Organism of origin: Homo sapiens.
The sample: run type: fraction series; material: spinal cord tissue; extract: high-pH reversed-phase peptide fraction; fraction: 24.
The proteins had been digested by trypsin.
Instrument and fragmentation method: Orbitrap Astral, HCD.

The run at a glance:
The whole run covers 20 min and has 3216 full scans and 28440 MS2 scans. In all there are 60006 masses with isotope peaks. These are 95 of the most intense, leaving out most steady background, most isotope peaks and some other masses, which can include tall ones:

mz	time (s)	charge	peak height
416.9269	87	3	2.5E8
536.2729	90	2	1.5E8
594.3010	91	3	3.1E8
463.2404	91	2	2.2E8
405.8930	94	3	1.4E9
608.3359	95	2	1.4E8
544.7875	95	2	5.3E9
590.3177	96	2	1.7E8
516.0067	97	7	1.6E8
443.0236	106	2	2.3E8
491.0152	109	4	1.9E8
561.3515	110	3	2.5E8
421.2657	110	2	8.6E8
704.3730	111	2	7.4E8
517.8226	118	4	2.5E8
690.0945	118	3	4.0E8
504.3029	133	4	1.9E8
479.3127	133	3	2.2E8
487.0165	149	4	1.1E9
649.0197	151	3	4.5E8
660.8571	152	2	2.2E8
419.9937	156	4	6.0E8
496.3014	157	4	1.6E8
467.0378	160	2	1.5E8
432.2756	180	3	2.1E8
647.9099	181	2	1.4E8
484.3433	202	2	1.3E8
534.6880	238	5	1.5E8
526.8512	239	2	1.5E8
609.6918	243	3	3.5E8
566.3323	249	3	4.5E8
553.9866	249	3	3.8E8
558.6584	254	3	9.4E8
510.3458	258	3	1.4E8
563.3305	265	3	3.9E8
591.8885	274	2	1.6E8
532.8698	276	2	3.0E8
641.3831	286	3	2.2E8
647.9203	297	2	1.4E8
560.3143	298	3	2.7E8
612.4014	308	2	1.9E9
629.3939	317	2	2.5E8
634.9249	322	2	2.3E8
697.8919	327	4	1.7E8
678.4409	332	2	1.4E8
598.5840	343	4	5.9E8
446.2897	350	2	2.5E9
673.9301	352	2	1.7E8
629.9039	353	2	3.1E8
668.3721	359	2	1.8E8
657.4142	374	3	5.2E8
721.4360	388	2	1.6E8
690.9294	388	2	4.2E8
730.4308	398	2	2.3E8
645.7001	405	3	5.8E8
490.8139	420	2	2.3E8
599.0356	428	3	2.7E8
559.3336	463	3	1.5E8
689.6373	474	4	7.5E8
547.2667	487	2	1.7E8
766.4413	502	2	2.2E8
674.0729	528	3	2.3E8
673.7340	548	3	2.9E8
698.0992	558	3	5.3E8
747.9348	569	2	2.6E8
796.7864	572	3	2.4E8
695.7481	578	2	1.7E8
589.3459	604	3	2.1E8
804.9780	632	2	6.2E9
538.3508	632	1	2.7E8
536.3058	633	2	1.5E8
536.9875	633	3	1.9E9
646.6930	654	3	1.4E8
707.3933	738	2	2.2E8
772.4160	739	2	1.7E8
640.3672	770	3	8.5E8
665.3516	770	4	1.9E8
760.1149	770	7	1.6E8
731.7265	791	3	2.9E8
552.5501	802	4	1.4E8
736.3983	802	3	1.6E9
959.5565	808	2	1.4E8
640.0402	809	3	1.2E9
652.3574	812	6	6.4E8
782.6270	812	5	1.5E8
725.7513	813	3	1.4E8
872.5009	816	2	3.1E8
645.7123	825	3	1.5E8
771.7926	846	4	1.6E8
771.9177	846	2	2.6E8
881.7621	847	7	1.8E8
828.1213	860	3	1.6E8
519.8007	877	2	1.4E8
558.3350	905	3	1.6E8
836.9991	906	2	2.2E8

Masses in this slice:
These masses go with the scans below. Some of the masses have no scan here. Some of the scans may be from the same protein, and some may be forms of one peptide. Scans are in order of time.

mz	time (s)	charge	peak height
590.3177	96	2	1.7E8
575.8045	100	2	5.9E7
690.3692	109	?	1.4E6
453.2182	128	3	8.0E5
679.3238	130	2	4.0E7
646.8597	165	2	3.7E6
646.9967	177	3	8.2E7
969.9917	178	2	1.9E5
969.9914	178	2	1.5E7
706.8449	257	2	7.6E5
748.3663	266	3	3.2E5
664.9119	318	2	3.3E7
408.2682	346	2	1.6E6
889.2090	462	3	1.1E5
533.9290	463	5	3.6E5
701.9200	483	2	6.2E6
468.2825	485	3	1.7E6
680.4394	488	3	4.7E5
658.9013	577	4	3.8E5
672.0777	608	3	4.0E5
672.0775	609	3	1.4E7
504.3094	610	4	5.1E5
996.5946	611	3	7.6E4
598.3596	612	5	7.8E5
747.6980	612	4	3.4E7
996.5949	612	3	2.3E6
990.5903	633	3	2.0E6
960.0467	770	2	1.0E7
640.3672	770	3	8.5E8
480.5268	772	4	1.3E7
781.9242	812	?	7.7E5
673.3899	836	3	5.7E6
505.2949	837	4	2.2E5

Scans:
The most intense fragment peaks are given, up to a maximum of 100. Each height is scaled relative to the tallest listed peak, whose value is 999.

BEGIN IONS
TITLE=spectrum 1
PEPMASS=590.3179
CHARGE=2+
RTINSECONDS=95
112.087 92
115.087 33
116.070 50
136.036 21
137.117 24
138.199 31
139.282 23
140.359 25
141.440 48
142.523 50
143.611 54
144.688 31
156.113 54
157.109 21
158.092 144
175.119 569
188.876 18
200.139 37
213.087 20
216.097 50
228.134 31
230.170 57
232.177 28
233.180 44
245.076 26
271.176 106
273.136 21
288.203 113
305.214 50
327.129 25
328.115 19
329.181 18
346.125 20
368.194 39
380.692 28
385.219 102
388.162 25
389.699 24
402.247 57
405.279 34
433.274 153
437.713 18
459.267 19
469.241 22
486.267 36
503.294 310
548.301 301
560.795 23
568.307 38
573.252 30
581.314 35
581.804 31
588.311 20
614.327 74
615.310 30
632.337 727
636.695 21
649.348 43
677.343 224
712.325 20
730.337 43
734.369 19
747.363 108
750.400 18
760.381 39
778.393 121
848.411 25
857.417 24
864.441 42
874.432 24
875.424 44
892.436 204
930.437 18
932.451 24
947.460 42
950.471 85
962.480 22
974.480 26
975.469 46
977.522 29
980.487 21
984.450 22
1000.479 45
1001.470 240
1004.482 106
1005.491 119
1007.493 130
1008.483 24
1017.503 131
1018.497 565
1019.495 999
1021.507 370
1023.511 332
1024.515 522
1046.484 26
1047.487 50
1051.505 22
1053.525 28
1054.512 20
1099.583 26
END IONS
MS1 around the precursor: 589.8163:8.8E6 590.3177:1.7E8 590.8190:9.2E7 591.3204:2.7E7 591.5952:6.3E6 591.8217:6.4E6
Candidates: {"(tmtpro)-QDETNLR": "almost certain, 99%"}
Source protein: Glial fibrillary acidic protein (GFAP, P14136)
Ions assigned: y1 +R at 175.119, y2 +L at 288.203, y3 +N at 402.247, y4 +T at 503.294, y5 +E at 632.337, y6 +D at 747.363, b1 +(tmtpro)-Q at 433.274, b2 +D at 548.301, b3 +E at 677.343, b4 +T at 778.393, b5 +N at 892.436, y1-H2O at 157.109, y1-NH3 at 158.092, y2-NH3 at 271.176, y3-NH3 at 385.219, y4-NH3 at 486.267, y5-H2O at 614.327, y5-NH3 at 615.310, y6-NH3 at 730.337, b4-H2O at 760.381, b5-H2O at 874.432, a1 at 405.279, a3 at 649.348, a4 at 750.400, a5 at 864.441, prec-H2O++ at 581.314, prec-NH3++ at 581.804, int(DET-H2O) at 328.115, int(TNL) at 329.181, int(DET) at 346.125, imm(R-NH3) at 112.087, intact tag at 305.214

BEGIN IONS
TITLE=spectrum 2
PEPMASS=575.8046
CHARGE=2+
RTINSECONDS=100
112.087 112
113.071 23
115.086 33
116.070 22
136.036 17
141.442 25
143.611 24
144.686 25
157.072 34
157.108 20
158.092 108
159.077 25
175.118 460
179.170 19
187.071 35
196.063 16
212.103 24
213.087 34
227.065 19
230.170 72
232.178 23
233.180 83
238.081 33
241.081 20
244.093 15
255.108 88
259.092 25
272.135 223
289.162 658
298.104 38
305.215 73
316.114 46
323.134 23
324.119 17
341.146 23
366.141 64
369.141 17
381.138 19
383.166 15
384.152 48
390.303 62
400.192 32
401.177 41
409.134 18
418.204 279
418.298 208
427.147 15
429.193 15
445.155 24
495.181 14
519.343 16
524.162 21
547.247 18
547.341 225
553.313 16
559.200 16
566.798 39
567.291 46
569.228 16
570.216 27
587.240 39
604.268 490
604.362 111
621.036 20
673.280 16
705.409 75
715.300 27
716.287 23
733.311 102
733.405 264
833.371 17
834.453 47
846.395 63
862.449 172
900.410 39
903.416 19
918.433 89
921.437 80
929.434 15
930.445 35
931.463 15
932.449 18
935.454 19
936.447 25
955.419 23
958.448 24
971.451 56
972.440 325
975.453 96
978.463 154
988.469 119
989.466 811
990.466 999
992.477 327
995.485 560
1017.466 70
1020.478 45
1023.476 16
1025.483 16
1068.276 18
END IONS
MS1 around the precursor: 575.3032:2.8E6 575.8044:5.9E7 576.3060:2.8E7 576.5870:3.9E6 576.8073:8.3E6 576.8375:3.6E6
Candidates: {"(tmtpro)-LEGEENR": "almost certain, 99%"}
Source protein: Glial fibrillary acidic protein (GFAP, P14136)
Ions assigned: y1 +R at 175.118, y2 +N at 289.162, y3 +E at 418.204, y4 +E at 547.247, y5 +G at 604.268, y6 +E at 733.311, b1 +(tmtpro)-L at 418.298, b2 +E at 547.341, b3 +G at 604.362, b4 +E at 733.405, b5 +E at 862.449, y1-H2O at 157.108, y1-NH3 at 158.092, y2-NH3 at 272.135, y3-H2O at 400.192, y3-NH3 at 401.177, y5-NH3 at 587.240, y6-H2O at 715.300, y6-NH3 at 716.287, a1 at 390.303, a2 at 519.343, a4 at 705.409, a5 at 834.453, prec-H2O++ at 566.798, prec-NH3++ at 567.291, int(EGE-H2O) at 298.104, int(EGE) at 316.114, int(EGEE) at 445.155, imm(R-NH3) at 112.087, intact tag at 305.215

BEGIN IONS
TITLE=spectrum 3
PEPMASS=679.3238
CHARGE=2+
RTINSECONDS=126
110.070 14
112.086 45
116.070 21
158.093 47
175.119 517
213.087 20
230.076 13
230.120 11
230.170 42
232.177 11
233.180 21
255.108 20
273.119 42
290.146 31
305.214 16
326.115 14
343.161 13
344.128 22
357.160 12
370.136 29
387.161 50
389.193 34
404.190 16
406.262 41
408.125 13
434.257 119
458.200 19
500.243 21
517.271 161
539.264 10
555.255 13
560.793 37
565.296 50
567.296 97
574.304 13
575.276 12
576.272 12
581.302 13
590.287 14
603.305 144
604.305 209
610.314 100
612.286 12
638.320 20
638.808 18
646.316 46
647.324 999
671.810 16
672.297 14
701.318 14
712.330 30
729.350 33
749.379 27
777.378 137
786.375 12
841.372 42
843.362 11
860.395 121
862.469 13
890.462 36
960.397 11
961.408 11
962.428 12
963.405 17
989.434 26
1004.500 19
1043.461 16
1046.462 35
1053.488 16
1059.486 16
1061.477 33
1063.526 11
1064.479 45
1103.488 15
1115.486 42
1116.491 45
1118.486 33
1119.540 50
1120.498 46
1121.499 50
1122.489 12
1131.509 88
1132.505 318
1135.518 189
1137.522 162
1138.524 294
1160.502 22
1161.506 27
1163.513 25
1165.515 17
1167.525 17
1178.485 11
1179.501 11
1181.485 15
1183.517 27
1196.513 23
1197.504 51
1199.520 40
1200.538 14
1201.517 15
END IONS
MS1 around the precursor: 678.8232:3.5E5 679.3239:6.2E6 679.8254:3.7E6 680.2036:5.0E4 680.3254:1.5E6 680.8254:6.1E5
Candidates: {"(tmtpro)-EMM(ox)ELNDR": "highly likely, 90%", "(tmtpro)-EM(ox)MELNDR": "less likely, 10%"}
Source protein: Glial fibrillary acidic protein (GFAP, P14136)
Ions assigned (top candidate): y1 +R at 175.119, y2 +D at 290.146, y3 +N at 404.190, y4 +L at 517.271, y5 +E at 646.316, b1 +(tmtpro)-E at 434.257, b2 +M at 565.296, b3 +M(ox) at 712.330, b4 +E at 841.372, b7 +LND at 1183.517, y1-NH3 at 158.093, y2-NH3 at 273.119, y3-NH3 at 387.161, y4-NH3 at 500.243, y6-CH4SO at 729.350, y7-CH4SO at 860.395, b4-CH4SO at 777.378, b5-CH4SO at 890.462, b6-CH4SO at 1004.500, b7-H2O at 1165.515, a1 at 406.262, prec-CH4SO++ at 647.324, int(LND) at 343.161, int(MM(ox)E) at 408.125, imm(R-NH3) at 112.086, intact tag at 305.214

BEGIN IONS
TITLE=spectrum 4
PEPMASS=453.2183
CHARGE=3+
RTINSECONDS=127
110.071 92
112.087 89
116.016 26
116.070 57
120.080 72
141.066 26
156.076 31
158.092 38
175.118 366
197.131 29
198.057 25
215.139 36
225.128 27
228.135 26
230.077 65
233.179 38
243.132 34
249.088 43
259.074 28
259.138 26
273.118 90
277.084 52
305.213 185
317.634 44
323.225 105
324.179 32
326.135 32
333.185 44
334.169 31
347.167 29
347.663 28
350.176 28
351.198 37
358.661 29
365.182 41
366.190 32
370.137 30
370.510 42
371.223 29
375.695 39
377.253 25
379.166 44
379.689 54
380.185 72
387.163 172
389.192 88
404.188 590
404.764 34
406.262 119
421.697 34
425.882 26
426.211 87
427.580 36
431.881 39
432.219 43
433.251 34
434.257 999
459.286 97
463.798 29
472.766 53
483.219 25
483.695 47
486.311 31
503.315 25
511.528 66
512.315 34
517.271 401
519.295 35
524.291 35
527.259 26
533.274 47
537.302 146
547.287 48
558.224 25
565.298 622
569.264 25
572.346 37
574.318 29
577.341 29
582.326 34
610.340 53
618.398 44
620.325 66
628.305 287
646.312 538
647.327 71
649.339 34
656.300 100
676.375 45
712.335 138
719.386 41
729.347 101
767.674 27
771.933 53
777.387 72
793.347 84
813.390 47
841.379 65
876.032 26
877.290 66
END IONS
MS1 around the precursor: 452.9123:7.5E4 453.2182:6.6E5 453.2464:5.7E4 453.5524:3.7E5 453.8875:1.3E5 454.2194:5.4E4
The same neutral mass as scan 3, at another charge and at about the same time. The peaks in common include scan 3's b1, b2, b3, b4, y1, y3, y4 and y5.
Candidates: {"(tmtpro)-EMM(ox)ELNDR": "almost certain, 99%"}
Source protein: Glial fibrillary acidic protein (GFAP, P14136)
Ions assigned: y1 +R at 175.118, y3 +ND at 404.188, y4 +L at 517.271, y4++ at 259.138, y5 +E at 646.312, y6 +M(ox) at 793.347, b1 +(tmtpro)-E at 434.257, b2 +M at 565.298, b3 +M(ox) at 712.335, b4 +E at 841.379, y1-NH3 at 158.092, y2-NH3 at 273.118, y3-NH3 at 387.163, y5-H2O at 628.305, y6-CH4SO at 729.347, b2-H2O at 547.287, a1 at 406.262, a2 at 537.302, prec-CH4SO+++ at 431.881, int(EL-CO) at 215.139, int(LN) at 228.135, int(ND) at 230.077, int(EL) at 243.132, int(M(ox)E-CO) at 249.088, int(M(ox)E-H2O) at 259.074, int(M(ox)E) at 277.084, imm(R-NH3) at 112.087, intact tag at 305.213, prec-CH4SO+++ isotope at 432.219

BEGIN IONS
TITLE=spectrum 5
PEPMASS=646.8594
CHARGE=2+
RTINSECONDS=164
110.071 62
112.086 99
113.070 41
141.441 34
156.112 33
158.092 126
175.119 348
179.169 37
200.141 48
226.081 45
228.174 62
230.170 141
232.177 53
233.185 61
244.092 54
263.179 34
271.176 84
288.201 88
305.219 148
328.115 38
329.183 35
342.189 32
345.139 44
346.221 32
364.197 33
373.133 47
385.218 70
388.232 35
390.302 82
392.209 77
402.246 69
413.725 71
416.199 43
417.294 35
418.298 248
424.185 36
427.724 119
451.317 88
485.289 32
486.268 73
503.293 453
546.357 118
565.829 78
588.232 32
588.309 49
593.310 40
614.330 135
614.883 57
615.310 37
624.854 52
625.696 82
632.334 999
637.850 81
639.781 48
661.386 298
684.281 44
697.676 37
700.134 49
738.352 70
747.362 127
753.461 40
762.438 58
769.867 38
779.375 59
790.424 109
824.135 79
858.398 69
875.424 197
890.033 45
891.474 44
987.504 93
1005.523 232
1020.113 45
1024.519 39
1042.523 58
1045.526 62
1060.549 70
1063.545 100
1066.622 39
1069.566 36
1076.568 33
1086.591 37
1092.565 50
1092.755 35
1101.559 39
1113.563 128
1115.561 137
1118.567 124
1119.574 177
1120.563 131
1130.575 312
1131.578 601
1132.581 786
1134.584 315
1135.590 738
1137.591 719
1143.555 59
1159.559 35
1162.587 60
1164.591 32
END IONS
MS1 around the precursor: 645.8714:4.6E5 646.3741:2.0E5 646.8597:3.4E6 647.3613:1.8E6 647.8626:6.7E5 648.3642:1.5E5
Relative to scan 1, the neutral mass is about 113.08 Da heavier. Recurring here: scan 1's y1, y2, y3, y4, y5 and y6. Shifted by that mass: scan 1's b1 to 546.357 (b2 here), b2 to 661.386 (b3 here), b3 to 790.424 (b4 here), b4 to 891.474 (b5 here), b5 to 1005.523 (b6 here).
Candidates: {"(tmtpro)-LQDETNLR": "almost certain, 99%"}
Source protein: Glial fibrillary acidic protein (GFAP, P14136)
Ions assigned: y1 +R at 175.119, y2 +L at 288.201, y3 +N at 402.246, y4 +T at 503.293, y5 +E at 632.334, y6 +D at 747.362, y7 +Q at 875.424, b1 +(tmtpro)-L at 418.298, b2 +Q at 546.357, b3 +D at 661.386, b4 +E at 790.424, b5 +T at 891.474, b6 +N at 1005.523, y1-NH3 at 158.092, y2-NH3 at 271.176, y3-NH3 at 385.218, y4-NH3 at 486.268, y5-H2O at 614.330, y5-NH3 at 615.310, y7-NH3 at 858.398, b6-H2O at 987.504, a1 at 390.302, prec-H2O++ at 637.850, int(TNL) at 329.183, int(ETN) at 345.139, int(QDE) at 373.133, imm(R-NH3) at 112.086

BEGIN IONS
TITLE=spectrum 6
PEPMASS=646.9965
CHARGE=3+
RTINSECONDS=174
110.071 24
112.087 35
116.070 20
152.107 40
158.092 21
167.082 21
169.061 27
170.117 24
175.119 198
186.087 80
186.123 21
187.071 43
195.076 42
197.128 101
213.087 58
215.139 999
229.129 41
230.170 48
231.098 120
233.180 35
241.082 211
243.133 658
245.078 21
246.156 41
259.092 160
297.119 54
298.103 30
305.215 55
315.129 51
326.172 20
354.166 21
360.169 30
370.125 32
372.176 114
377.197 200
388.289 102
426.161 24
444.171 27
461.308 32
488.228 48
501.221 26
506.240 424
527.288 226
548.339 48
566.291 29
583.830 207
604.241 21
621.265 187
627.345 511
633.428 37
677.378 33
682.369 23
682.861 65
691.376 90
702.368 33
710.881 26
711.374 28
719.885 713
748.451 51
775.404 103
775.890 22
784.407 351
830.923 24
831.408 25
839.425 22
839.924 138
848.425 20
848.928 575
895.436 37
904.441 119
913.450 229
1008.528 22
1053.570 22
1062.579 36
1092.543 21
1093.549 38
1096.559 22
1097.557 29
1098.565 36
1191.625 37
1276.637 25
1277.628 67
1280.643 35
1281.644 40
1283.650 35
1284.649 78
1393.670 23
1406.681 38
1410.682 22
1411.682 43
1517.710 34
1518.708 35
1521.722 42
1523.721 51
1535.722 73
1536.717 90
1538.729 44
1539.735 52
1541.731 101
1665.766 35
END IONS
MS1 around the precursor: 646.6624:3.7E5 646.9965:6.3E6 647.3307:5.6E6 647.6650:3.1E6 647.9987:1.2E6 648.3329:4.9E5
Candidates: {"LEEEGQSLK(tmtpro)DEMAR": "almost certain, 99%"}
Source protein: Glial fibrillary acidic protein (GFAP, P14136)
Ions assigned: y1 +R at 175.119, y2 +A at 246.156, y3 +M at 377.197, y4 +E at 506.240, y5 +D at 621.265, y6 +K(tmtpro) at 1053.570, y6++ at 527.288, y7++ +L at 583.830, y8++ +S at 627.345, y9++ +Q at 691.376, y10++ +G at 719.885, y11++ +E at 784.407, y12++ +E at 848.928, y12+++ at 566.291, y13++ +E at 913.450, b2 +LE at 243.133, b3 +E at 372.176, b4 +E at 501.221, y1-NH3 at 158.092, y2-NH3 at 229.129, y3-NH3 at 360.169, y4-H2O at 488.228, y5-NH3 at 604.241, y9-H2O++ at 682.369, y9-NH3++ at 682.861, y10-H2O++ at 710.881, y10-NH3++ at 711.374, y11-H2O++ at 775.404, y11-NH3++ at 775.890, y12-H2O++ at 839.924, y13-H2O++ at 904.441, b3-H2O at 354.166, a2 at 215.139, int(EG-H2O) at 169.061, int(GQ) at 186.087, int(EG) at 187.071, int(EE-CO) at 231.098, int(EE-H2O) at 241.082, int(DE) at 245.078, int(EE) at 259.092, int(EGQ-H2O) at 297.119, int(EGQ) at 315.129, int(EEGQ) at 444.171, int(K(tmtpro)D) at 548.339, int(SLK(tmtpro)) at 633.428, int(K(tmtpro)DE) at 677.378, int(SLK(tmtpro)D) at 748.451, imm(R-NH3) at 112.087, intact tag at 305.215

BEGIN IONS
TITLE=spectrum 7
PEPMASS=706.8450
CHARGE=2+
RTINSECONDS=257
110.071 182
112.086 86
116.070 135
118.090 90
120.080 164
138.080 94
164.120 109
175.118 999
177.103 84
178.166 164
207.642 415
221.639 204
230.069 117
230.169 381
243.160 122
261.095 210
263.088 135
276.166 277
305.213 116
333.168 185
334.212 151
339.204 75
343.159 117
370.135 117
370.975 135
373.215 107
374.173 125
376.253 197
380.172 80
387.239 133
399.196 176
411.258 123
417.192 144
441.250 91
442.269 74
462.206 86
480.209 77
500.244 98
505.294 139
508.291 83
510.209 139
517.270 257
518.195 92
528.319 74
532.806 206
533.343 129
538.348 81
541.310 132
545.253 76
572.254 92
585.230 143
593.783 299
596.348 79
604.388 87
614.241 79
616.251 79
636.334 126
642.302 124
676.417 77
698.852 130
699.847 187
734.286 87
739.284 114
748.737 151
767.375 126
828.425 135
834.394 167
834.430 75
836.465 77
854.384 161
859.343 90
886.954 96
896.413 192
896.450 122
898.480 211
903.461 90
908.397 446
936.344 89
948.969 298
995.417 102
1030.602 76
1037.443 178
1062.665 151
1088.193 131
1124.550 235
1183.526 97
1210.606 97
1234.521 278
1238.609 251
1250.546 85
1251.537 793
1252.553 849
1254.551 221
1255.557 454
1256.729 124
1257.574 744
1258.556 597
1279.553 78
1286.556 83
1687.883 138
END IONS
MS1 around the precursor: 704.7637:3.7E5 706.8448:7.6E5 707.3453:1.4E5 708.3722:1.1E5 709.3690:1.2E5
Against scan 4, this peptide measures about 55.04 Da heavier. The peaks in common include scan 4's y1 and y4. Moved by the same mass: scan 4's b3 to 767.375 (b4 here), b4 to 896.413 (b5 here).
Candidates: {"(tmtpro)-AEMMELNDR": "almost certain, 99%"}
Source protein: Glial fibrillary acidic protein (GFAP, P14136)
Ions assigned: y1 +R at 175.118, y4 +LND at 517.270, y7 +MME at 908.397, y8 +E at 1037.443, b1 +(tmtpro)-A at 376.253, b2 +E at 505.294, b3 +M at 636.334, b4 +M at 767.375, b5 +E at 896.413, y4-NH3 at 500.244, y6-H2O++ at 380.172, imm(R-NH3) at 112.086, intact tag at 305.213

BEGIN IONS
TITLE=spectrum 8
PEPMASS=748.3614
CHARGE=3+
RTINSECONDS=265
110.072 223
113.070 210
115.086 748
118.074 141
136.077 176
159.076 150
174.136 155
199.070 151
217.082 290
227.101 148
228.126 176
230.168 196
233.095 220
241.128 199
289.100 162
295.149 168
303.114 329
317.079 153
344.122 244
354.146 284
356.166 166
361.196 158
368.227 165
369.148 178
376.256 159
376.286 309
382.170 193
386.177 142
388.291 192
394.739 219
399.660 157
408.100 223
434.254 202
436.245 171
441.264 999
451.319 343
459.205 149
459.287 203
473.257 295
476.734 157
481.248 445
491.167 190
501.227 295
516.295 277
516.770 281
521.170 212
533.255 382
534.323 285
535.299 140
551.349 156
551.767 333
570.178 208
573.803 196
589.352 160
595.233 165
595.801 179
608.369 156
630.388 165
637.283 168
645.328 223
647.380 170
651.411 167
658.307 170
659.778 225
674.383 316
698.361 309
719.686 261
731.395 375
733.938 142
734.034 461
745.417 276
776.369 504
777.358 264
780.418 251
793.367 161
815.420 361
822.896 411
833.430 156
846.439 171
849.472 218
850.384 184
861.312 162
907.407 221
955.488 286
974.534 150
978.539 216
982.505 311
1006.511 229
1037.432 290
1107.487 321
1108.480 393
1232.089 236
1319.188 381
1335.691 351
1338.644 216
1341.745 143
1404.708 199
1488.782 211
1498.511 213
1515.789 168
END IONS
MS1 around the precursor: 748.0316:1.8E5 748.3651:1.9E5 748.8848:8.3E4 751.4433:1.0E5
Candidates: unidentified

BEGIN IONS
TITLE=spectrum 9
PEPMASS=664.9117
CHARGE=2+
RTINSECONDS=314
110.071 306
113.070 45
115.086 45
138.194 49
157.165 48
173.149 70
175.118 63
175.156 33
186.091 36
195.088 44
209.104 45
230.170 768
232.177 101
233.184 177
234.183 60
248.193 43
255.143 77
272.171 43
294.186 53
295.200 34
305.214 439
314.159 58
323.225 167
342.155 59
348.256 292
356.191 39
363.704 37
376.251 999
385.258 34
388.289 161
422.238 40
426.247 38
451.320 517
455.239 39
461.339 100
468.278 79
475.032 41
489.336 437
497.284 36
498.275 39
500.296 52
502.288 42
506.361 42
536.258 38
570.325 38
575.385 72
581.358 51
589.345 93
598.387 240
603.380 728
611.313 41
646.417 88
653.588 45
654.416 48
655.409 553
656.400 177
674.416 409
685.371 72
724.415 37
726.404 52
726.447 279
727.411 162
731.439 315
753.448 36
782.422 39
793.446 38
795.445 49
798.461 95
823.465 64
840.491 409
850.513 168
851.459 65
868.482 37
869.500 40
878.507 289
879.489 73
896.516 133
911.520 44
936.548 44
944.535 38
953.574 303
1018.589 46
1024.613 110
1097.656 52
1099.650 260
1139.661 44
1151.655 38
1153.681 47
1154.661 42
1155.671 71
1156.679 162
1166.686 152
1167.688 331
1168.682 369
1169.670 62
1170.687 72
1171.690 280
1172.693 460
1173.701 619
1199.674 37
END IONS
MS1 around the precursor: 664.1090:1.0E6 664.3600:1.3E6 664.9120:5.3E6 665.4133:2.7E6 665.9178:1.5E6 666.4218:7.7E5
Candidates: {"(tmtpro)-ALNAGFK(tmtpro)": "almost certain, 99%"}
Source protein: Glial fibrillary acidic protein (GFAP, P14136)
Ions assigned: y1 +K(tmtpro) at 451.320, y2 +F at 598.387, y3 +G at 655.409, y4 +A at 726.447, y5 +N at 840.491, y6 +L at 953.574, b1 +(tmtpro)-A at 376.251, b2 +L at 489.336, b3 +N at 603.380, b4 +A at 674.416, b5 +G at 731.439, b6 +F at 878.507, y2-NH3 at 581.358, y5-NH3 at 823.465, y6-NH3 at 936.548, a1 at 348.256, a2 at 461.339, a3 at 575.385, a4 at 646.417, a6 at 850.513, prec-NH3++ at 656.400, int(LNAG) at 356.191, intact tag at 305.214

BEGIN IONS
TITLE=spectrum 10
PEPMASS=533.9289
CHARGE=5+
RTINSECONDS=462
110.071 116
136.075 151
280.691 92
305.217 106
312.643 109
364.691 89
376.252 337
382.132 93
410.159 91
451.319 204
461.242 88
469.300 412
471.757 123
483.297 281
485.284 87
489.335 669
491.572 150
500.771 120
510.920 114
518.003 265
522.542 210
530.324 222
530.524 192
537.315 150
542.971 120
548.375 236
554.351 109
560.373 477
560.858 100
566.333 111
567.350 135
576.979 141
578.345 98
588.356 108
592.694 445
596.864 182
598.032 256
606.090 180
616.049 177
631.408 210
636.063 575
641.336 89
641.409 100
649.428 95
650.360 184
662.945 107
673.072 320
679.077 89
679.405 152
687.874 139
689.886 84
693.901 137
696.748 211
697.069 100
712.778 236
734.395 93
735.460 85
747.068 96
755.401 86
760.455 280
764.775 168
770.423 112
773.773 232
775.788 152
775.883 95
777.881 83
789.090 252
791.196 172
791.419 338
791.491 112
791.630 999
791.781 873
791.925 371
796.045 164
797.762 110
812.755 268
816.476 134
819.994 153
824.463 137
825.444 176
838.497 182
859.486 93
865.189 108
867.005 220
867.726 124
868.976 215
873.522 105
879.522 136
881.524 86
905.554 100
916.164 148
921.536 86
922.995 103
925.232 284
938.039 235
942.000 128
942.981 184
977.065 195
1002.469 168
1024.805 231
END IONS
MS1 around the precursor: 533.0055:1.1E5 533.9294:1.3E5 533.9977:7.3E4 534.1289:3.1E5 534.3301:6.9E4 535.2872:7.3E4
Candidates: {"(tmtpro)-ALAAELNQLRAK(tmtpro)EPTK(tmtpro)": "almost certain, 98%"}
Source protein: Glial fibrillary acidic protein (GFAP, P14136)
Ions assigned: y1 +K(tmtpro) at 451.319, y3 +PT at 649.428, y6++ +AK(tmtpro)E at 641.409, y11+++ at 636.063, y12+++ +E at 679.077, b1 +(tmtpro)-A at 376.252, b2 +L at 489.335, b3 +A at 560.373, b4 +A at 631.408, b5 +E at 760.455, b6 +L at 873.522, b13+++ at 673.072, prec-H2O^5 at 530.324, prec-NH3^5 at 530.524, intact tag at 305.217, y12+++ isotope at 679.405

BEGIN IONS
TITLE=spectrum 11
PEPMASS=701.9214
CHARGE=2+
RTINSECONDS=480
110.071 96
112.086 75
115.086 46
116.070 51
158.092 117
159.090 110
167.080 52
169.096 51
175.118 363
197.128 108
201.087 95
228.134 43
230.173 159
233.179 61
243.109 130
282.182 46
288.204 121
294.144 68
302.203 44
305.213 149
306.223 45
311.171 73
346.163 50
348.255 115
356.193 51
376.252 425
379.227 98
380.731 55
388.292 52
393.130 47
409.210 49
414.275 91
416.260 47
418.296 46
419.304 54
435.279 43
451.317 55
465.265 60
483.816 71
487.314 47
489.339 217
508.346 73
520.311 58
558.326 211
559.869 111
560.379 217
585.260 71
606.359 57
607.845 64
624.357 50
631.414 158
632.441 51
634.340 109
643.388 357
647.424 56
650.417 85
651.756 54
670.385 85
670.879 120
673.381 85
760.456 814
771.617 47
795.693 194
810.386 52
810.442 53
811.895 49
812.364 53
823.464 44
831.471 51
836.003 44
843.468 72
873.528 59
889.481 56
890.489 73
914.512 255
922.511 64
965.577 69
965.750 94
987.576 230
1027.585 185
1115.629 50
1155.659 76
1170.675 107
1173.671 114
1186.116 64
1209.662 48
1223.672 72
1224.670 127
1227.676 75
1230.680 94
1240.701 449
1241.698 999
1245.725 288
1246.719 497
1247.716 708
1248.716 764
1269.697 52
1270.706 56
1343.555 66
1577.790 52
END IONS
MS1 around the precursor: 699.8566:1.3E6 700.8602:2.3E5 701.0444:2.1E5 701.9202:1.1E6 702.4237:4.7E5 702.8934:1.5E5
Compared with scan 10, the neutral mass is about 1262.78 Da lighter. Recurring here: scan 10's b1, b2, b3, b4, b5 and b6.
Candidates: {"(tmtpro)-ALAAELNQLR": "almost certain, 99%"}
Source protein: Glial fibrillary acidic protein (GFAP, P14136)
Ions assigned: y1 +R at 175.118, y2 +L at 288.204, y3 +Q at 416.260, y5 +LN at 643.388, y7 +AE at 843.468, y8 +A at 914.512, y9 +L at 1027.585, b1 +(tmtpro)-A at 376.252, b2 +L at 489.339, b3 +A at 560.379, b4 +A at 631.414, b5 +E at 760.456, b6 +L at 873.528, b7 +N at 987.576, b8 +Q at 1115.629, y1-NH3 at 158.092, a1 at 348.255, int(LNQ) at 356.193, imm(R-NH3) at 112.086, intact tag at 305.213

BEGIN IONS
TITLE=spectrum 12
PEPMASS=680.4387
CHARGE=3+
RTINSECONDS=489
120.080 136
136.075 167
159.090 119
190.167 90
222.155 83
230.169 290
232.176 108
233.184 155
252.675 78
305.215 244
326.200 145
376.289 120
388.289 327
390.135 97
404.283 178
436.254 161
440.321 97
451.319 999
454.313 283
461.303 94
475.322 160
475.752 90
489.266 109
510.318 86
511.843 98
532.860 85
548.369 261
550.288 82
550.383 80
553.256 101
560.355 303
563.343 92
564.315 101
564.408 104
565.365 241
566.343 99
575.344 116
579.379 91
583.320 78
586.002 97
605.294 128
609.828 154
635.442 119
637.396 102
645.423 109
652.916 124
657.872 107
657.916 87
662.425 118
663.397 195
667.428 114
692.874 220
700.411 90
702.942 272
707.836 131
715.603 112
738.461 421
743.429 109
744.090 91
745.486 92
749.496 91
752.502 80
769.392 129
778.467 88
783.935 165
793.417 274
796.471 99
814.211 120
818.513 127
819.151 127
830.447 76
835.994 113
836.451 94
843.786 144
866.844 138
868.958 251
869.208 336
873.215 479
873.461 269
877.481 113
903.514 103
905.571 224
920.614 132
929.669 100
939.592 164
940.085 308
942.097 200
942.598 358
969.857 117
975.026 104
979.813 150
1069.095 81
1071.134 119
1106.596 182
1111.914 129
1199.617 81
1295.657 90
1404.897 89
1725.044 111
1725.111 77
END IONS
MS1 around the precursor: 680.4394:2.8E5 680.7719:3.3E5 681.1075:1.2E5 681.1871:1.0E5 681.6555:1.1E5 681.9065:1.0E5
Candidates: {"(tmtpro)-VAK(tmtpro)PDLTAALK(tmtpro)": "almost certain, 99%"}
Source protein: Glial fibrillary acidic protein (GFAP, P14136)
Ions assigned: y1 +K(tmtpro) at 451.319, y2 +L at 564.408, y3 +A at 635.442, y6 +LTA at 920.614, y10++ at 818.513, b1 +(tmtpro)-V at 404.283, b2 +A at 475.322, b3++ +K(tmtpro) at 454.313, b5++ +PD at 560.355, b7++ +LT at 667.428, b8 +A at 1404.897, b8++ at 702.942, b9++ +A at 738.461, a1 at 376.289, intact tag at 305.215

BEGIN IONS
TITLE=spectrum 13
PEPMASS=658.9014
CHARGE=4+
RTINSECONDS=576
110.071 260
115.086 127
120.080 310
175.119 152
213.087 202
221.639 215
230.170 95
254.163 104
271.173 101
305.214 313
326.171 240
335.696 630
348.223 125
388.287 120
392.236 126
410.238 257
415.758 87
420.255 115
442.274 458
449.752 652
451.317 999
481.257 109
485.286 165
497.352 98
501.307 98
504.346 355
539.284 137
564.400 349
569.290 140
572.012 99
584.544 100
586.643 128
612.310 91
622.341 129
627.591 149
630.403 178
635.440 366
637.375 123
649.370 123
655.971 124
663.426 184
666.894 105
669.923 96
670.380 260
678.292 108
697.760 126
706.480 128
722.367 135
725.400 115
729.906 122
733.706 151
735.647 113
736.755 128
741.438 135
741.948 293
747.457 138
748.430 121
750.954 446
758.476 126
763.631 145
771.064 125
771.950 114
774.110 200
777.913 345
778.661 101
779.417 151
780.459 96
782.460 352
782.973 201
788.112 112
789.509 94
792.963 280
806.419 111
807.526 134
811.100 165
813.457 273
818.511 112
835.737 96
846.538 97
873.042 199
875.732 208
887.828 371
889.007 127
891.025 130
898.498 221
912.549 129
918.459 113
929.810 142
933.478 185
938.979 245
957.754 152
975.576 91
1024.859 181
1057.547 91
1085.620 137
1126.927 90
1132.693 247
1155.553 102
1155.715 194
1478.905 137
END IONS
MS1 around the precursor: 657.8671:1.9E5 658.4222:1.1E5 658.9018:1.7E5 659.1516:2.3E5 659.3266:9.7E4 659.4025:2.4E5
Compared with scan 12, this peptide measures about 593.28 Da heavier. Shared peaks include that scan's y1, y2, y3 and y10++. Shifted by that mass, divided by the ion's charge: scan 12's b3++ to 750.954 (b8++ here).
Candidates: {"(tmtpro)-HVELDVAK(tmtpro)PDLTAALK(tmtpro)": "almost certain, 99%"}
Source protein: Glial fibrillary acidic protein (GFAP, P14136)
Ions assigned: y1 +K(tmtpro) at 451.317, y2 +L at 564.400, y3 +A at 635.440, y4 +A at 706.480, y5 +T at 807.526, y8 +PDL at 1132.693, y10++ +AK(tmtpro) at 818.511, b1 +(tmtpro)-H at 442.274, b1++ at 221.639, b2++ +V at 271.173, b3 +E at 670.380, b3++ at 335.696, b4++ +L at 392.236, b5 +D at 898.498, b5++ at 449.752, b8++ +VAK(tmtpro) at 750.954, y5-H2O at 789.509, b8-H2O++ at 741.948, int(PDL) at 326.171, int(PDLTAA) at 569.290, int(K(tmtpro)PDL) at 758.476, imm(H) at 110.071, intact tag at 305.214

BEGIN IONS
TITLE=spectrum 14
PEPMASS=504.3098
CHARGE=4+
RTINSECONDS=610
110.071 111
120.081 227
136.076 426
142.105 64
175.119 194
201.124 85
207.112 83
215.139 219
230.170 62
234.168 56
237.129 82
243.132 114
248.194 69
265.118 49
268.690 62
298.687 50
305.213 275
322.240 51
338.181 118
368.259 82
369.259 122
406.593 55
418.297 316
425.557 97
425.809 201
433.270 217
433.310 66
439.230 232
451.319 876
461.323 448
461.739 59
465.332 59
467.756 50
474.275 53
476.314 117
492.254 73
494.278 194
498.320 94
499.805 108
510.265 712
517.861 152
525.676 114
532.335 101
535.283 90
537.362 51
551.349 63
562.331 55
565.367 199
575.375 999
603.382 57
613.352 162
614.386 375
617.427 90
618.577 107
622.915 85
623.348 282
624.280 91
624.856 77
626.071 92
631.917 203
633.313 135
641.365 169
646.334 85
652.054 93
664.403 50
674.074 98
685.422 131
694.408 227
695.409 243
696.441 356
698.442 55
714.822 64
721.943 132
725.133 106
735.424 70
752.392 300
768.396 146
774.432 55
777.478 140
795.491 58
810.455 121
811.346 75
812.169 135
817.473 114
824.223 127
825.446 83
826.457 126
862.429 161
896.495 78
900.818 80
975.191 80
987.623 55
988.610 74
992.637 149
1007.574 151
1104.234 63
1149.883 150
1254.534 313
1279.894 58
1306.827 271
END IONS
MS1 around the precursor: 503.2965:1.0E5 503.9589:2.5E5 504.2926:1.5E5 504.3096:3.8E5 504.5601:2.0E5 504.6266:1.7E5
Candidates: {"(tmtpro)-K(tmtpro)LALDIEIATYR": "highly likely, 85%", "(tmtpro)-K(tmtpro)LALDLEIATYR": "less likely, 15%"}
Source protein: Glial fibrillary acidic protein (GFAP, P14136) (or a close relative)
Ions assigned (top candidate): y1 +R at 175.119, y2 +Y at 338.181, y3 +T at 439.230, y4 +A at 510.265, y5 +I at 623.348, y6 +E at 752.392, b1++ +(tmtpro)-K(tmtpro) at 369.259, b2++ +L at 425.809, b3++ +A at 461.323, b4++ +L at 517.861, b5++ +D at 575.375, b6++ +I at 631.917, b7++ +E at 696.441, y4-H2O at 492.254, b6-H2O++ at 622.915, prec-H2O++++ at 499.805, imm(Y) at 136.076, intact tag at 305.213

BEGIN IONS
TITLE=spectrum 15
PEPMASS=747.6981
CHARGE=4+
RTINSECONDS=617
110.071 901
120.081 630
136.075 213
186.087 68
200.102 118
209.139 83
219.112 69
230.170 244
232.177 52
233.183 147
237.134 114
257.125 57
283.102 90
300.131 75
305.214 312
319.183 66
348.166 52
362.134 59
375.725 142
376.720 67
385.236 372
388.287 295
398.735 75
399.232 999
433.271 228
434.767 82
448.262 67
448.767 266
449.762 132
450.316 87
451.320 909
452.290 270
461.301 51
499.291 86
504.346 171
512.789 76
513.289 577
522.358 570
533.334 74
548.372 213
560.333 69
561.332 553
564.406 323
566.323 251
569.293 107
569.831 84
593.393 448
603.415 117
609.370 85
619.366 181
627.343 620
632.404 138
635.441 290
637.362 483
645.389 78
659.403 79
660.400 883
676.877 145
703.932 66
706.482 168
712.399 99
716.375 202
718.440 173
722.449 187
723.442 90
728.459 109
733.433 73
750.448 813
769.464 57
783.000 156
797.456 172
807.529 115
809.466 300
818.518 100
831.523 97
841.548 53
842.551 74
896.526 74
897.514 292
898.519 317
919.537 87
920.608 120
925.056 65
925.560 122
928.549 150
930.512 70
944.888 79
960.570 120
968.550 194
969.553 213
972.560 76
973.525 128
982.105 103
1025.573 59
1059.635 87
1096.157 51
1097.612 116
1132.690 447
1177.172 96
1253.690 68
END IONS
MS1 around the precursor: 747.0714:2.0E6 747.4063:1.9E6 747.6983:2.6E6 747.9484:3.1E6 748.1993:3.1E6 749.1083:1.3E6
Compared with scan 13, this peptide measures about 355.19 Da heavier. Shared peaks include that scan's y1, y2, y3, y4, y5, y8 and y10++. Moved by the same mass, divided by the ion's charge: that scan's b1 to 797.456 (b4 here), b1++ to 399.232 (b4++ here), b2++ to 448.767 (b5++ here), b3 to 1025.573 (b6 here), b3++ to 513.289 (b6++ here).
Candidates: {"(tmtpro)-QQVHVELDVAK(tmtpro)PDLTAALK(tmtpro)": "almost certain, 99%"}
Source protein: Glial fibrillary acidic protein (GFAP, P14136)
Ions assigned: y1 +K(tmtpro) at 451.320, y2 +L at 564.406, y3 +A at 635.441, y4 +A at 706.482, y5 +T at 807.529, y6 +L at 920.608, y8 +PD at 1132.690, y9++ +K(tmtpro) at 783.000, y10++ +A at 818.518, y12++ +DV at 925.560, y13++ +L at 982.105, y15++ +VE at 1096.157, b1 +(tmtpro)-Q at 433.271, b2 +Q at 561.332, b3 +V at 660.400, b4 +H at 797.456, b4++ at 399.232, b5 +V at 896.526, b5++ at 448.767, b6 +E at 1025.573, b6++ at 513.289, b7++ +L at 569.831, b8 +D at 1253.690, b8++ at 627.343, b9++ +V at 676.877, b10++ +A at 712.399, b11++ +K(tmtpro) at 928.549, b11+++ at 619.366, b16++ at 1177.172, y6-NH3++ at 452.290, b11-H2O++ at 919.537, b12-NH3++ at 968.550, a2 at 533.334, a3 at 632.404, a4 at 769.464, int(VH-CO) at 209.139, int(VH) at 237.134, int(AK(tmtpro)) at 504.346, int(PDLTAA) at 569.293, int(VAK(tmtpro)) at 603.415, int(K(tmtpro)PD) at 645.389, int(DVAK(tmtpro)) at 718.440, imm(H) at 110.071, intact tag at 305.214
Apparently also in the isolation window: (tmtpro)-FNALFAQGNYSEAAK(tmtpro)/3 at m/z 747.07, with y2 at 522.358, b2 at 566.323, y3 at 593.393, b3 at 637.362, b4 at 750.448, y5 at 809.466, b5 at 897.514

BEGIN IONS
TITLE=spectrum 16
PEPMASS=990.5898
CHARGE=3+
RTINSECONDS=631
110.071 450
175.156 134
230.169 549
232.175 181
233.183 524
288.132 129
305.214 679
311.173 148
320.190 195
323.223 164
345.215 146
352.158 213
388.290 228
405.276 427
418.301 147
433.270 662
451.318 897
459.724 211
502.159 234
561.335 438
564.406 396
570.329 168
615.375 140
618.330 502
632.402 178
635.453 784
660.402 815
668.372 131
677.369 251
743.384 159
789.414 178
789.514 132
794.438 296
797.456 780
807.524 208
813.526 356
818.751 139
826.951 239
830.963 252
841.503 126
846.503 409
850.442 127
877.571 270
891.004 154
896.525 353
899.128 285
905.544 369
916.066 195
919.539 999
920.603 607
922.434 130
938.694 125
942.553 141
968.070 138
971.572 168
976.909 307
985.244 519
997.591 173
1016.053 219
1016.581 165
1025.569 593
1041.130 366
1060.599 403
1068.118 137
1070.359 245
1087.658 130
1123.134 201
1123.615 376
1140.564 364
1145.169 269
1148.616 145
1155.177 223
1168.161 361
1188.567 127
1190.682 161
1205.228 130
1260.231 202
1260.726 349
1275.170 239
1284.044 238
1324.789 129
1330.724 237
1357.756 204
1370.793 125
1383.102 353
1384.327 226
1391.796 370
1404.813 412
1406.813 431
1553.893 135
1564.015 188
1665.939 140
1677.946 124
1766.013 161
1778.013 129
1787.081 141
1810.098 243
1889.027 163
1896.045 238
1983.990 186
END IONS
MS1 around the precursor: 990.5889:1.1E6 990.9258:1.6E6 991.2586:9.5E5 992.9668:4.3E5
Relative to scan 15, this peptide measures about 18.02 Da lighter. The peaks in common include that scan's b4, b5, b6, y1, y2, y3, y5 and y6. Shifted by that mass, divided by the ion's charge: that scan's b8++ to 618.330, b11++ to 919.539, b16++ to 1168.161.
Candidates: {"(tmtpro)-QQVHVELD(-h2o)VAK(tmtpro)PDLTAALK(tmtpro)": "more likely than not, 80%", "(tmtpro)-QQVHVE(-h2o)LDVAK(tmtpro)PDLTAALK(tmtpro)": "less likely, 10%", "none of these": "less likely, 10%"}
Source protein: Glial fibrillary acidic protein (GFAP, P14136)
Ions assigned (top candidate): y1 +K(tmtpro) at 451.318, y2 +L at 564.406, y3 +A at 635.453, y5 +TA at 807.524, y6 +L at 920.603, y17++ at 1205.228, y18+++ +Q at 846.503, b1 +(tmtpro)-Q at 433.270, b2 +Q at 561.335, b3 +V at 660.402, b4 +H at 797.456, b5 +V at 896.525, b6 +E at 1025.569, b8++ +LD(-h2o) at 618.330, b11++ +VAK(tmtpro) at 919.539, b12++ +P at 968.070, b16++ at 1168.161, b18++ +AL at 1260.231, y5-H2O at 789.514, y18-NH3++ at 1260.726, b13-H2O++ at 1016.581, a1 at 405.276, a3 at 632.402, imm(H) at 110.071, intact tag at 305.214

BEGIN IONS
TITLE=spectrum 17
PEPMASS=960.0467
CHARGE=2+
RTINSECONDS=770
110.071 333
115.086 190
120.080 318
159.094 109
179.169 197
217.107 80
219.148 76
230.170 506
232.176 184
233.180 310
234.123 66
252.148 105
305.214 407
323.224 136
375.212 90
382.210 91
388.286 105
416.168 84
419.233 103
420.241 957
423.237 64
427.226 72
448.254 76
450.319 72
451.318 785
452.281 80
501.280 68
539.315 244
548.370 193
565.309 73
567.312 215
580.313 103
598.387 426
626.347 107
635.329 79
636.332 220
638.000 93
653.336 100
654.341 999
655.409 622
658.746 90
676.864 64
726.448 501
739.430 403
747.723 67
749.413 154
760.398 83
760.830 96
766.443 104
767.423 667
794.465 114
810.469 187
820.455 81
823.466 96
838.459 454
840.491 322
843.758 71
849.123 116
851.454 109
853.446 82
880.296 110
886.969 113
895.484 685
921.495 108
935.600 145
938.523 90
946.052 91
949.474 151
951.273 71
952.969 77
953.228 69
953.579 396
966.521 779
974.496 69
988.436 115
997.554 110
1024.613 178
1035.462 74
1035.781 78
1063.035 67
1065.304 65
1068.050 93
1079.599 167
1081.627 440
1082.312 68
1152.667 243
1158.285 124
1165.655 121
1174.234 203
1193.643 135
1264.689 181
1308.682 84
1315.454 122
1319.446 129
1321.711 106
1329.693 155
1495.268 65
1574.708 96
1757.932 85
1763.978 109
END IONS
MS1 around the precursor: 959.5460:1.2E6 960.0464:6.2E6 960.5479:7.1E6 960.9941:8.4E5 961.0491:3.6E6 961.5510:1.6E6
Against scan 9, this peptide measures about 590.27 Da heavier. Shared peaks include that scan's y1, y2, y3, y4, y5 and y6. Shifted by that mass: that scan's b1 to 966.521 (b7 here), b2 to 1079.599 (b8 here), b3 to 1193.643 (b9 here), b4 to 1264.689 (b10 here), b5 to 1321.711 (b11 here).
Candidates: {"(tmtpro)-DFSLAGALNAGFK(tmtpro)": "almost certain, 99%"}
Source protein: Glial fibrillary acidic protein (GFAP, P14136)
Ions assigned: y1 +K(tmtpro) at 451.318, y2 +F at 598.387, y3 +G at 655.409, y4 +A at 726.448, y5 +N at 840.491, y6 +L at 953.579, y7 +A at 1024.613, y8 +G at 1081.627, y9 +A at 1152.667, b1 +(tmtpro)-D at 420.241, b2 +F at 567.312, b3 +S at 654.341, b4 +L at 767.423, b5 +A at 838.459, b6 +G at 895.484, b7 +A at 966.521, b8 +L at 1079.599, b9 +N at 1193.643, b10 +A at 1264.689, b11 +G at 1321.711, y5-NH3 at 823.466, b3-H2O at 636.332, b4-H2O at 749.413, b5-H2O at 820.455, a2 at 539.315, a3 at 626.347, a4 at 739.430, a5 at 810.469, a7 at 938.523, a9 at 1165.655, imm(F) at 120.080, intact tag at 305.214

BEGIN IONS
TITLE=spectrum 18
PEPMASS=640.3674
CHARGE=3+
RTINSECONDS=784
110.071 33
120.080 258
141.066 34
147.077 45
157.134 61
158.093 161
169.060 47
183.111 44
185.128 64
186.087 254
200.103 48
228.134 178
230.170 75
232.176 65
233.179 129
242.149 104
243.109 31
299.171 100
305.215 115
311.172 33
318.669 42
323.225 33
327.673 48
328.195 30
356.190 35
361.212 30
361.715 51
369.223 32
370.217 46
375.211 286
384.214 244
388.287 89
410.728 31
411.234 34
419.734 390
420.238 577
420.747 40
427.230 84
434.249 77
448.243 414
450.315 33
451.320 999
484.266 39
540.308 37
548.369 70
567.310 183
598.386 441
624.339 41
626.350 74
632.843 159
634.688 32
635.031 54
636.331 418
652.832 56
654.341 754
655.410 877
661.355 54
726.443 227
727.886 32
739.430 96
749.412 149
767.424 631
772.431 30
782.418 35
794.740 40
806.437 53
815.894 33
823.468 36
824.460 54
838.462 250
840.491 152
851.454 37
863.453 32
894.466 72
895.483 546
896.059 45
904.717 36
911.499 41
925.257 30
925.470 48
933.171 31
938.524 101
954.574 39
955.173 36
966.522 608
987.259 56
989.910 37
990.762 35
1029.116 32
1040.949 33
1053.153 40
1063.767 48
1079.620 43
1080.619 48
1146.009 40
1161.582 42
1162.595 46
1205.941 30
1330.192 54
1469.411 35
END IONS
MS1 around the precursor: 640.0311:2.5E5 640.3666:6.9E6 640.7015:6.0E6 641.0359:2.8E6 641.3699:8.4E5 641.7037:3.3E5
Same neutral mass as scan 17, in a different charge state and at about the same time. The peaks in common include that scan's b5, b6, b7, y1, y2, y3, y4 and y5.
Candidates: {"(tmtpro)-DFSLAGALNAGFK(tmtpro)": "almost certain, 99%"}
Source protein: Glial fibrillary acidic protein (GFAP, P14136)
Ions assigned: y1 +K(tmtpro) at 451.320, y2 +F at 598.386, y3 +G at 655.410, y4 +A at 726.443, y5 +N at 840.491, y5++ at 420.747, b1 +(tmtpro)-D at 420.238, b2 +F at 567.310, b3 +S at 654.341, b4 +L at 767.424, b5 +A at 838.462, b6 +G at 895.483, b7 +A at 966.522, y5-NH3 at 823.468, b3-H2O at 636.331, b4-H2O at 749.412, a3 at 626.350, a4 at 739.430, a7 at 938.524, prec-NH3+++ at 634.688, int(LA-CO) at 157.134, int(NA-CO) at 158.093, int(LA) at 185.128, int(NA) at 186.087, int(AGA) at 200.103, int(LN) at 228.134, int(LAG) at 242.149, int(NAG) at 243.109, int(ALN) at 299.171, int(GALN) at 356.190, imm(F) at 120.080, intact tag at 305.215

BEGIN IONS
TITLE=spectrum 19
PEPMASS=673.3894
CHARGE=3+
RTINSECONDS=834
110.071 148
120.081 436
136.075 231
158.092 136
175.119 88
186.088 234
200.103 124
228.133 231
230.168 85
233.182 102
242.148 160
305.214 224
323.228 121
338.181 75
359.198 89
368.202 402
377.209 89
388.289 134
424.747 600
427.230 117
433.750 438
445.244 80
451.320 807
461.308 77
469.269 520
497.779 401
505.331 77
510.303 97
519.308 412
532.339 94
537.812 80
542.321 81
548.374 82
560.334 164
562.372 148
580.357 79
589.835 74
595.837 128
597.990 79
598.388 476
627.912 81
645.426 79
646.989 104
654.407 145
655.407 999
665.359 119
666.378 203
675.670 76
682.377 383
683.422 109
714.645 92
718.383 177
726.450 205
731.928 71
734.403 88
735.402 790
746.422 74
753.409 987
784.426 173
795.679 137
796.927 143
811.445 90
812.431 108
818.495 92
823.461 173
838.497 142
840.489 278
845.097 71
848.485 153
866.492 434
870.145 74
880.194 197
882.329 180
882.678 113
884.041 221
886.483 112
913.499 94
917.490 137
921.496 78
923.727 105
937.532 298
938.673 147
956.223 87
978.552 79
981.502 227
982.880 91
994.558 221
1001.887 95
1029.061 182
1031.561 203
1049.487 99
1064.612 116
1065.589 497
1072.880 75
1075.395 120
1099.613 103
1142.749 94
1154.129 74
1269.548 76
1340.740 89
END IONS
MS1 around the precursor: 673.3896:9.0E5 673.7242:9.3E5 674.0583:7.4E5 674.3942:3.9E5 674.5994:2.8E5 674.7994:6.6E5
Relative to scan 18, the neutral mass is about 99.07 Da heavier. Recurring here: that scan's y1, y2, y3, y4 and y5. Shifted by that mass: scan 18's b1 to 519.308 (b2 here), b2 to 666.378 (b3 here), b3 to 753.409 (b4 here), b4 to 866.492 (b5 here), b5 to 937.532 (b6 here).
Candidates: {"(tmtpro)-VDFSLAGALNAGFK(tmtpro)": "almost certain, 99%"}
Source protein: Glial fibrillary acidic protein (GFAP, P14136)
Ions assigned: y1 +K(tmtpro) at 451.320, y2 +F at 598.388, y3 +G at 655.407, y4 +A at 726.450, y5 +N at 840.489, b2 +(tmtpro)-VD at 519.308, b3 +F at 666.378, b4 +S at 753.409, b5 +L at 866.492, b6 +A at 937.532, b7 +G at 994.558, b8 +A at 1065.589, y5-NH3 at 823.461, y8-NH3 at 1064.612, b4-H2O at 735.402, b5-H2O at 848.485, a5 at 838.497, int(AGA) at 200.103, int(LAG) at 242.148, imm(F) at 120.081, intact tag at 305.214

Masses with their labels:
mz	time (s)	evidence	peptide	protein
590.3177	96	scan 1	(tmtpro)-QDETNLR	GFAP
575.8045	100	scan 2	(tmtpro)-LEGEENR	GFAP
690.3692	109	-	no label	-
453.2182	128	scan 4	(tmtpro)-EMM(ox)ELNDR	GFAP
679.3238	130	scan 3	(tmtpro)-EMM(ox)ELNDR (site uncertain)	GFAP
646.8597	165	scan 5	(tmtpro)-LQDETNLR	GFAP
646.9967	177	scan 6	LEEEGQSLK(tmtpro)DEMAR	GFAP
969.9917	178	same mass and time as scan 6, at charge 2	LEEEGQSLK(tmtpro)DEMAR	GFAP
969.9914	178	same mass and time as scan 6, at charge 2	LEEEGQSLK(tmtpro)DEMAR	GFAP
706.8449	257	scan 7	(tmtpro)-AEMMELNDR	GFAP
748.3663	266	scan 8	no label	-
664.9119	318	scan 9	(tmtpro)-ALNAGFK(tmtpro)	GFAP
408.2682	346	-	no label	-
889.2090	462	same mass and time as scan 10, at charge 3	(tmtpro)-ALAAELNQLRAK(tmtpro)EPTK(tmtpro)	GFAP
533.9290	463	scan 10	(tmtpro)-ALAAELNQLRAK(tmtpro)EPTK(tmtpro)	GFAP
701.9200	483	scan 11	(tmtpro)-ALAAELNQLR	GFAP
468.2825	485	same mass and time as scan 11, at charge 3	(tmtpro)-ALAAELNQLR	GFAP
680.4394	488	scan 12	(tmtpro)-VAK(tmtpro)PDLTAALK(tmtpro)	GFAP
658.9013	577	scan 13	(tmtpro)-HVELDVAK(tmtpro)PDLTAALK(tmtpro)	GFAP
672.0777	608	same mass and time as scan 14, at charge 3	(tmtpro)-K(tmtpro)LALDIEIATYR	GFAP (or a close relative)
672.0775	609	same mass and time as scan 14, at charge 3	(tmtpro)-K(tmtpro)LALDIEIATYR	GFAP (or a close relative)
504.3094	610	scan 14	(tmtpro)-K(tmtpro)LALDIEIATYR	GFAP (or a close relative)
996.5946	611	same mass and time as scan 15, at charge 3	(tmtpro)-QQVHVELDVAK(tmtpro)PDLTAALK(tmtpro)	GFAP
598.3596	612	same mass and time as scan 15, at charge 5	(tmtpro)-QQVHVELDVAK(tmtpro)PDLTAALK(tmtpro)	GFAP
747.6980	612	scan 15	(tmtpro)-QQVHVELDVAK(tmtpro)PDLTAALK(tmtpro)	GFAP
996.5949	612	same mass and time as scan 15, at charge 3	(tmtpro)-QQVHVELDVAK(tmtpro)PDLTAALK(tmtpro)	GFAP
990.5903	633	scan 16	(tmtpro)-QQVHVELD(-h2o)VAK(tmtpro)PDLTAALK(tmtpro) (site uncertain)	GFAP
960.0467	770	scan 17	(tmtpro)-DFSLAGALNAGFK(tmtpro)	GFAP
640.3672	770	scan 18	(tmtpro)-DFSLAGALNAGFK(tmtpro)	GFAP
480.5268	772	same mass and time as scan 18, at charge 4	(tmtpro)-DFSLAGALNAGFK(tmtpro)	GFAP
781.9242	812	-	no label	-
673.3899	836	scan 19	(tmtpro)-VDFSLAGALNAGFK(tmtpro)	GFAP
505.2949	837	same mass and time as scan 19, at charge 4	(tmtpro)-VDFSLAGALNAGFK(tmtpro)	GFAP

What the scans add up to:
- Scans 1, 2, 3, 4, 5, 6, 7, 9, 10, 11, 12, 13, 14, 15, 16, 17, 18 and 19: 15 peptides of Glial fibrillary acidic protein (GFAP, P14136). These scans cover residues 50-63, 71-79, 96-111, 155-162, 218-236, 331-344, 356-367 and 370-376 of its 432 residues. 1 of the peptides could also come from a close relative.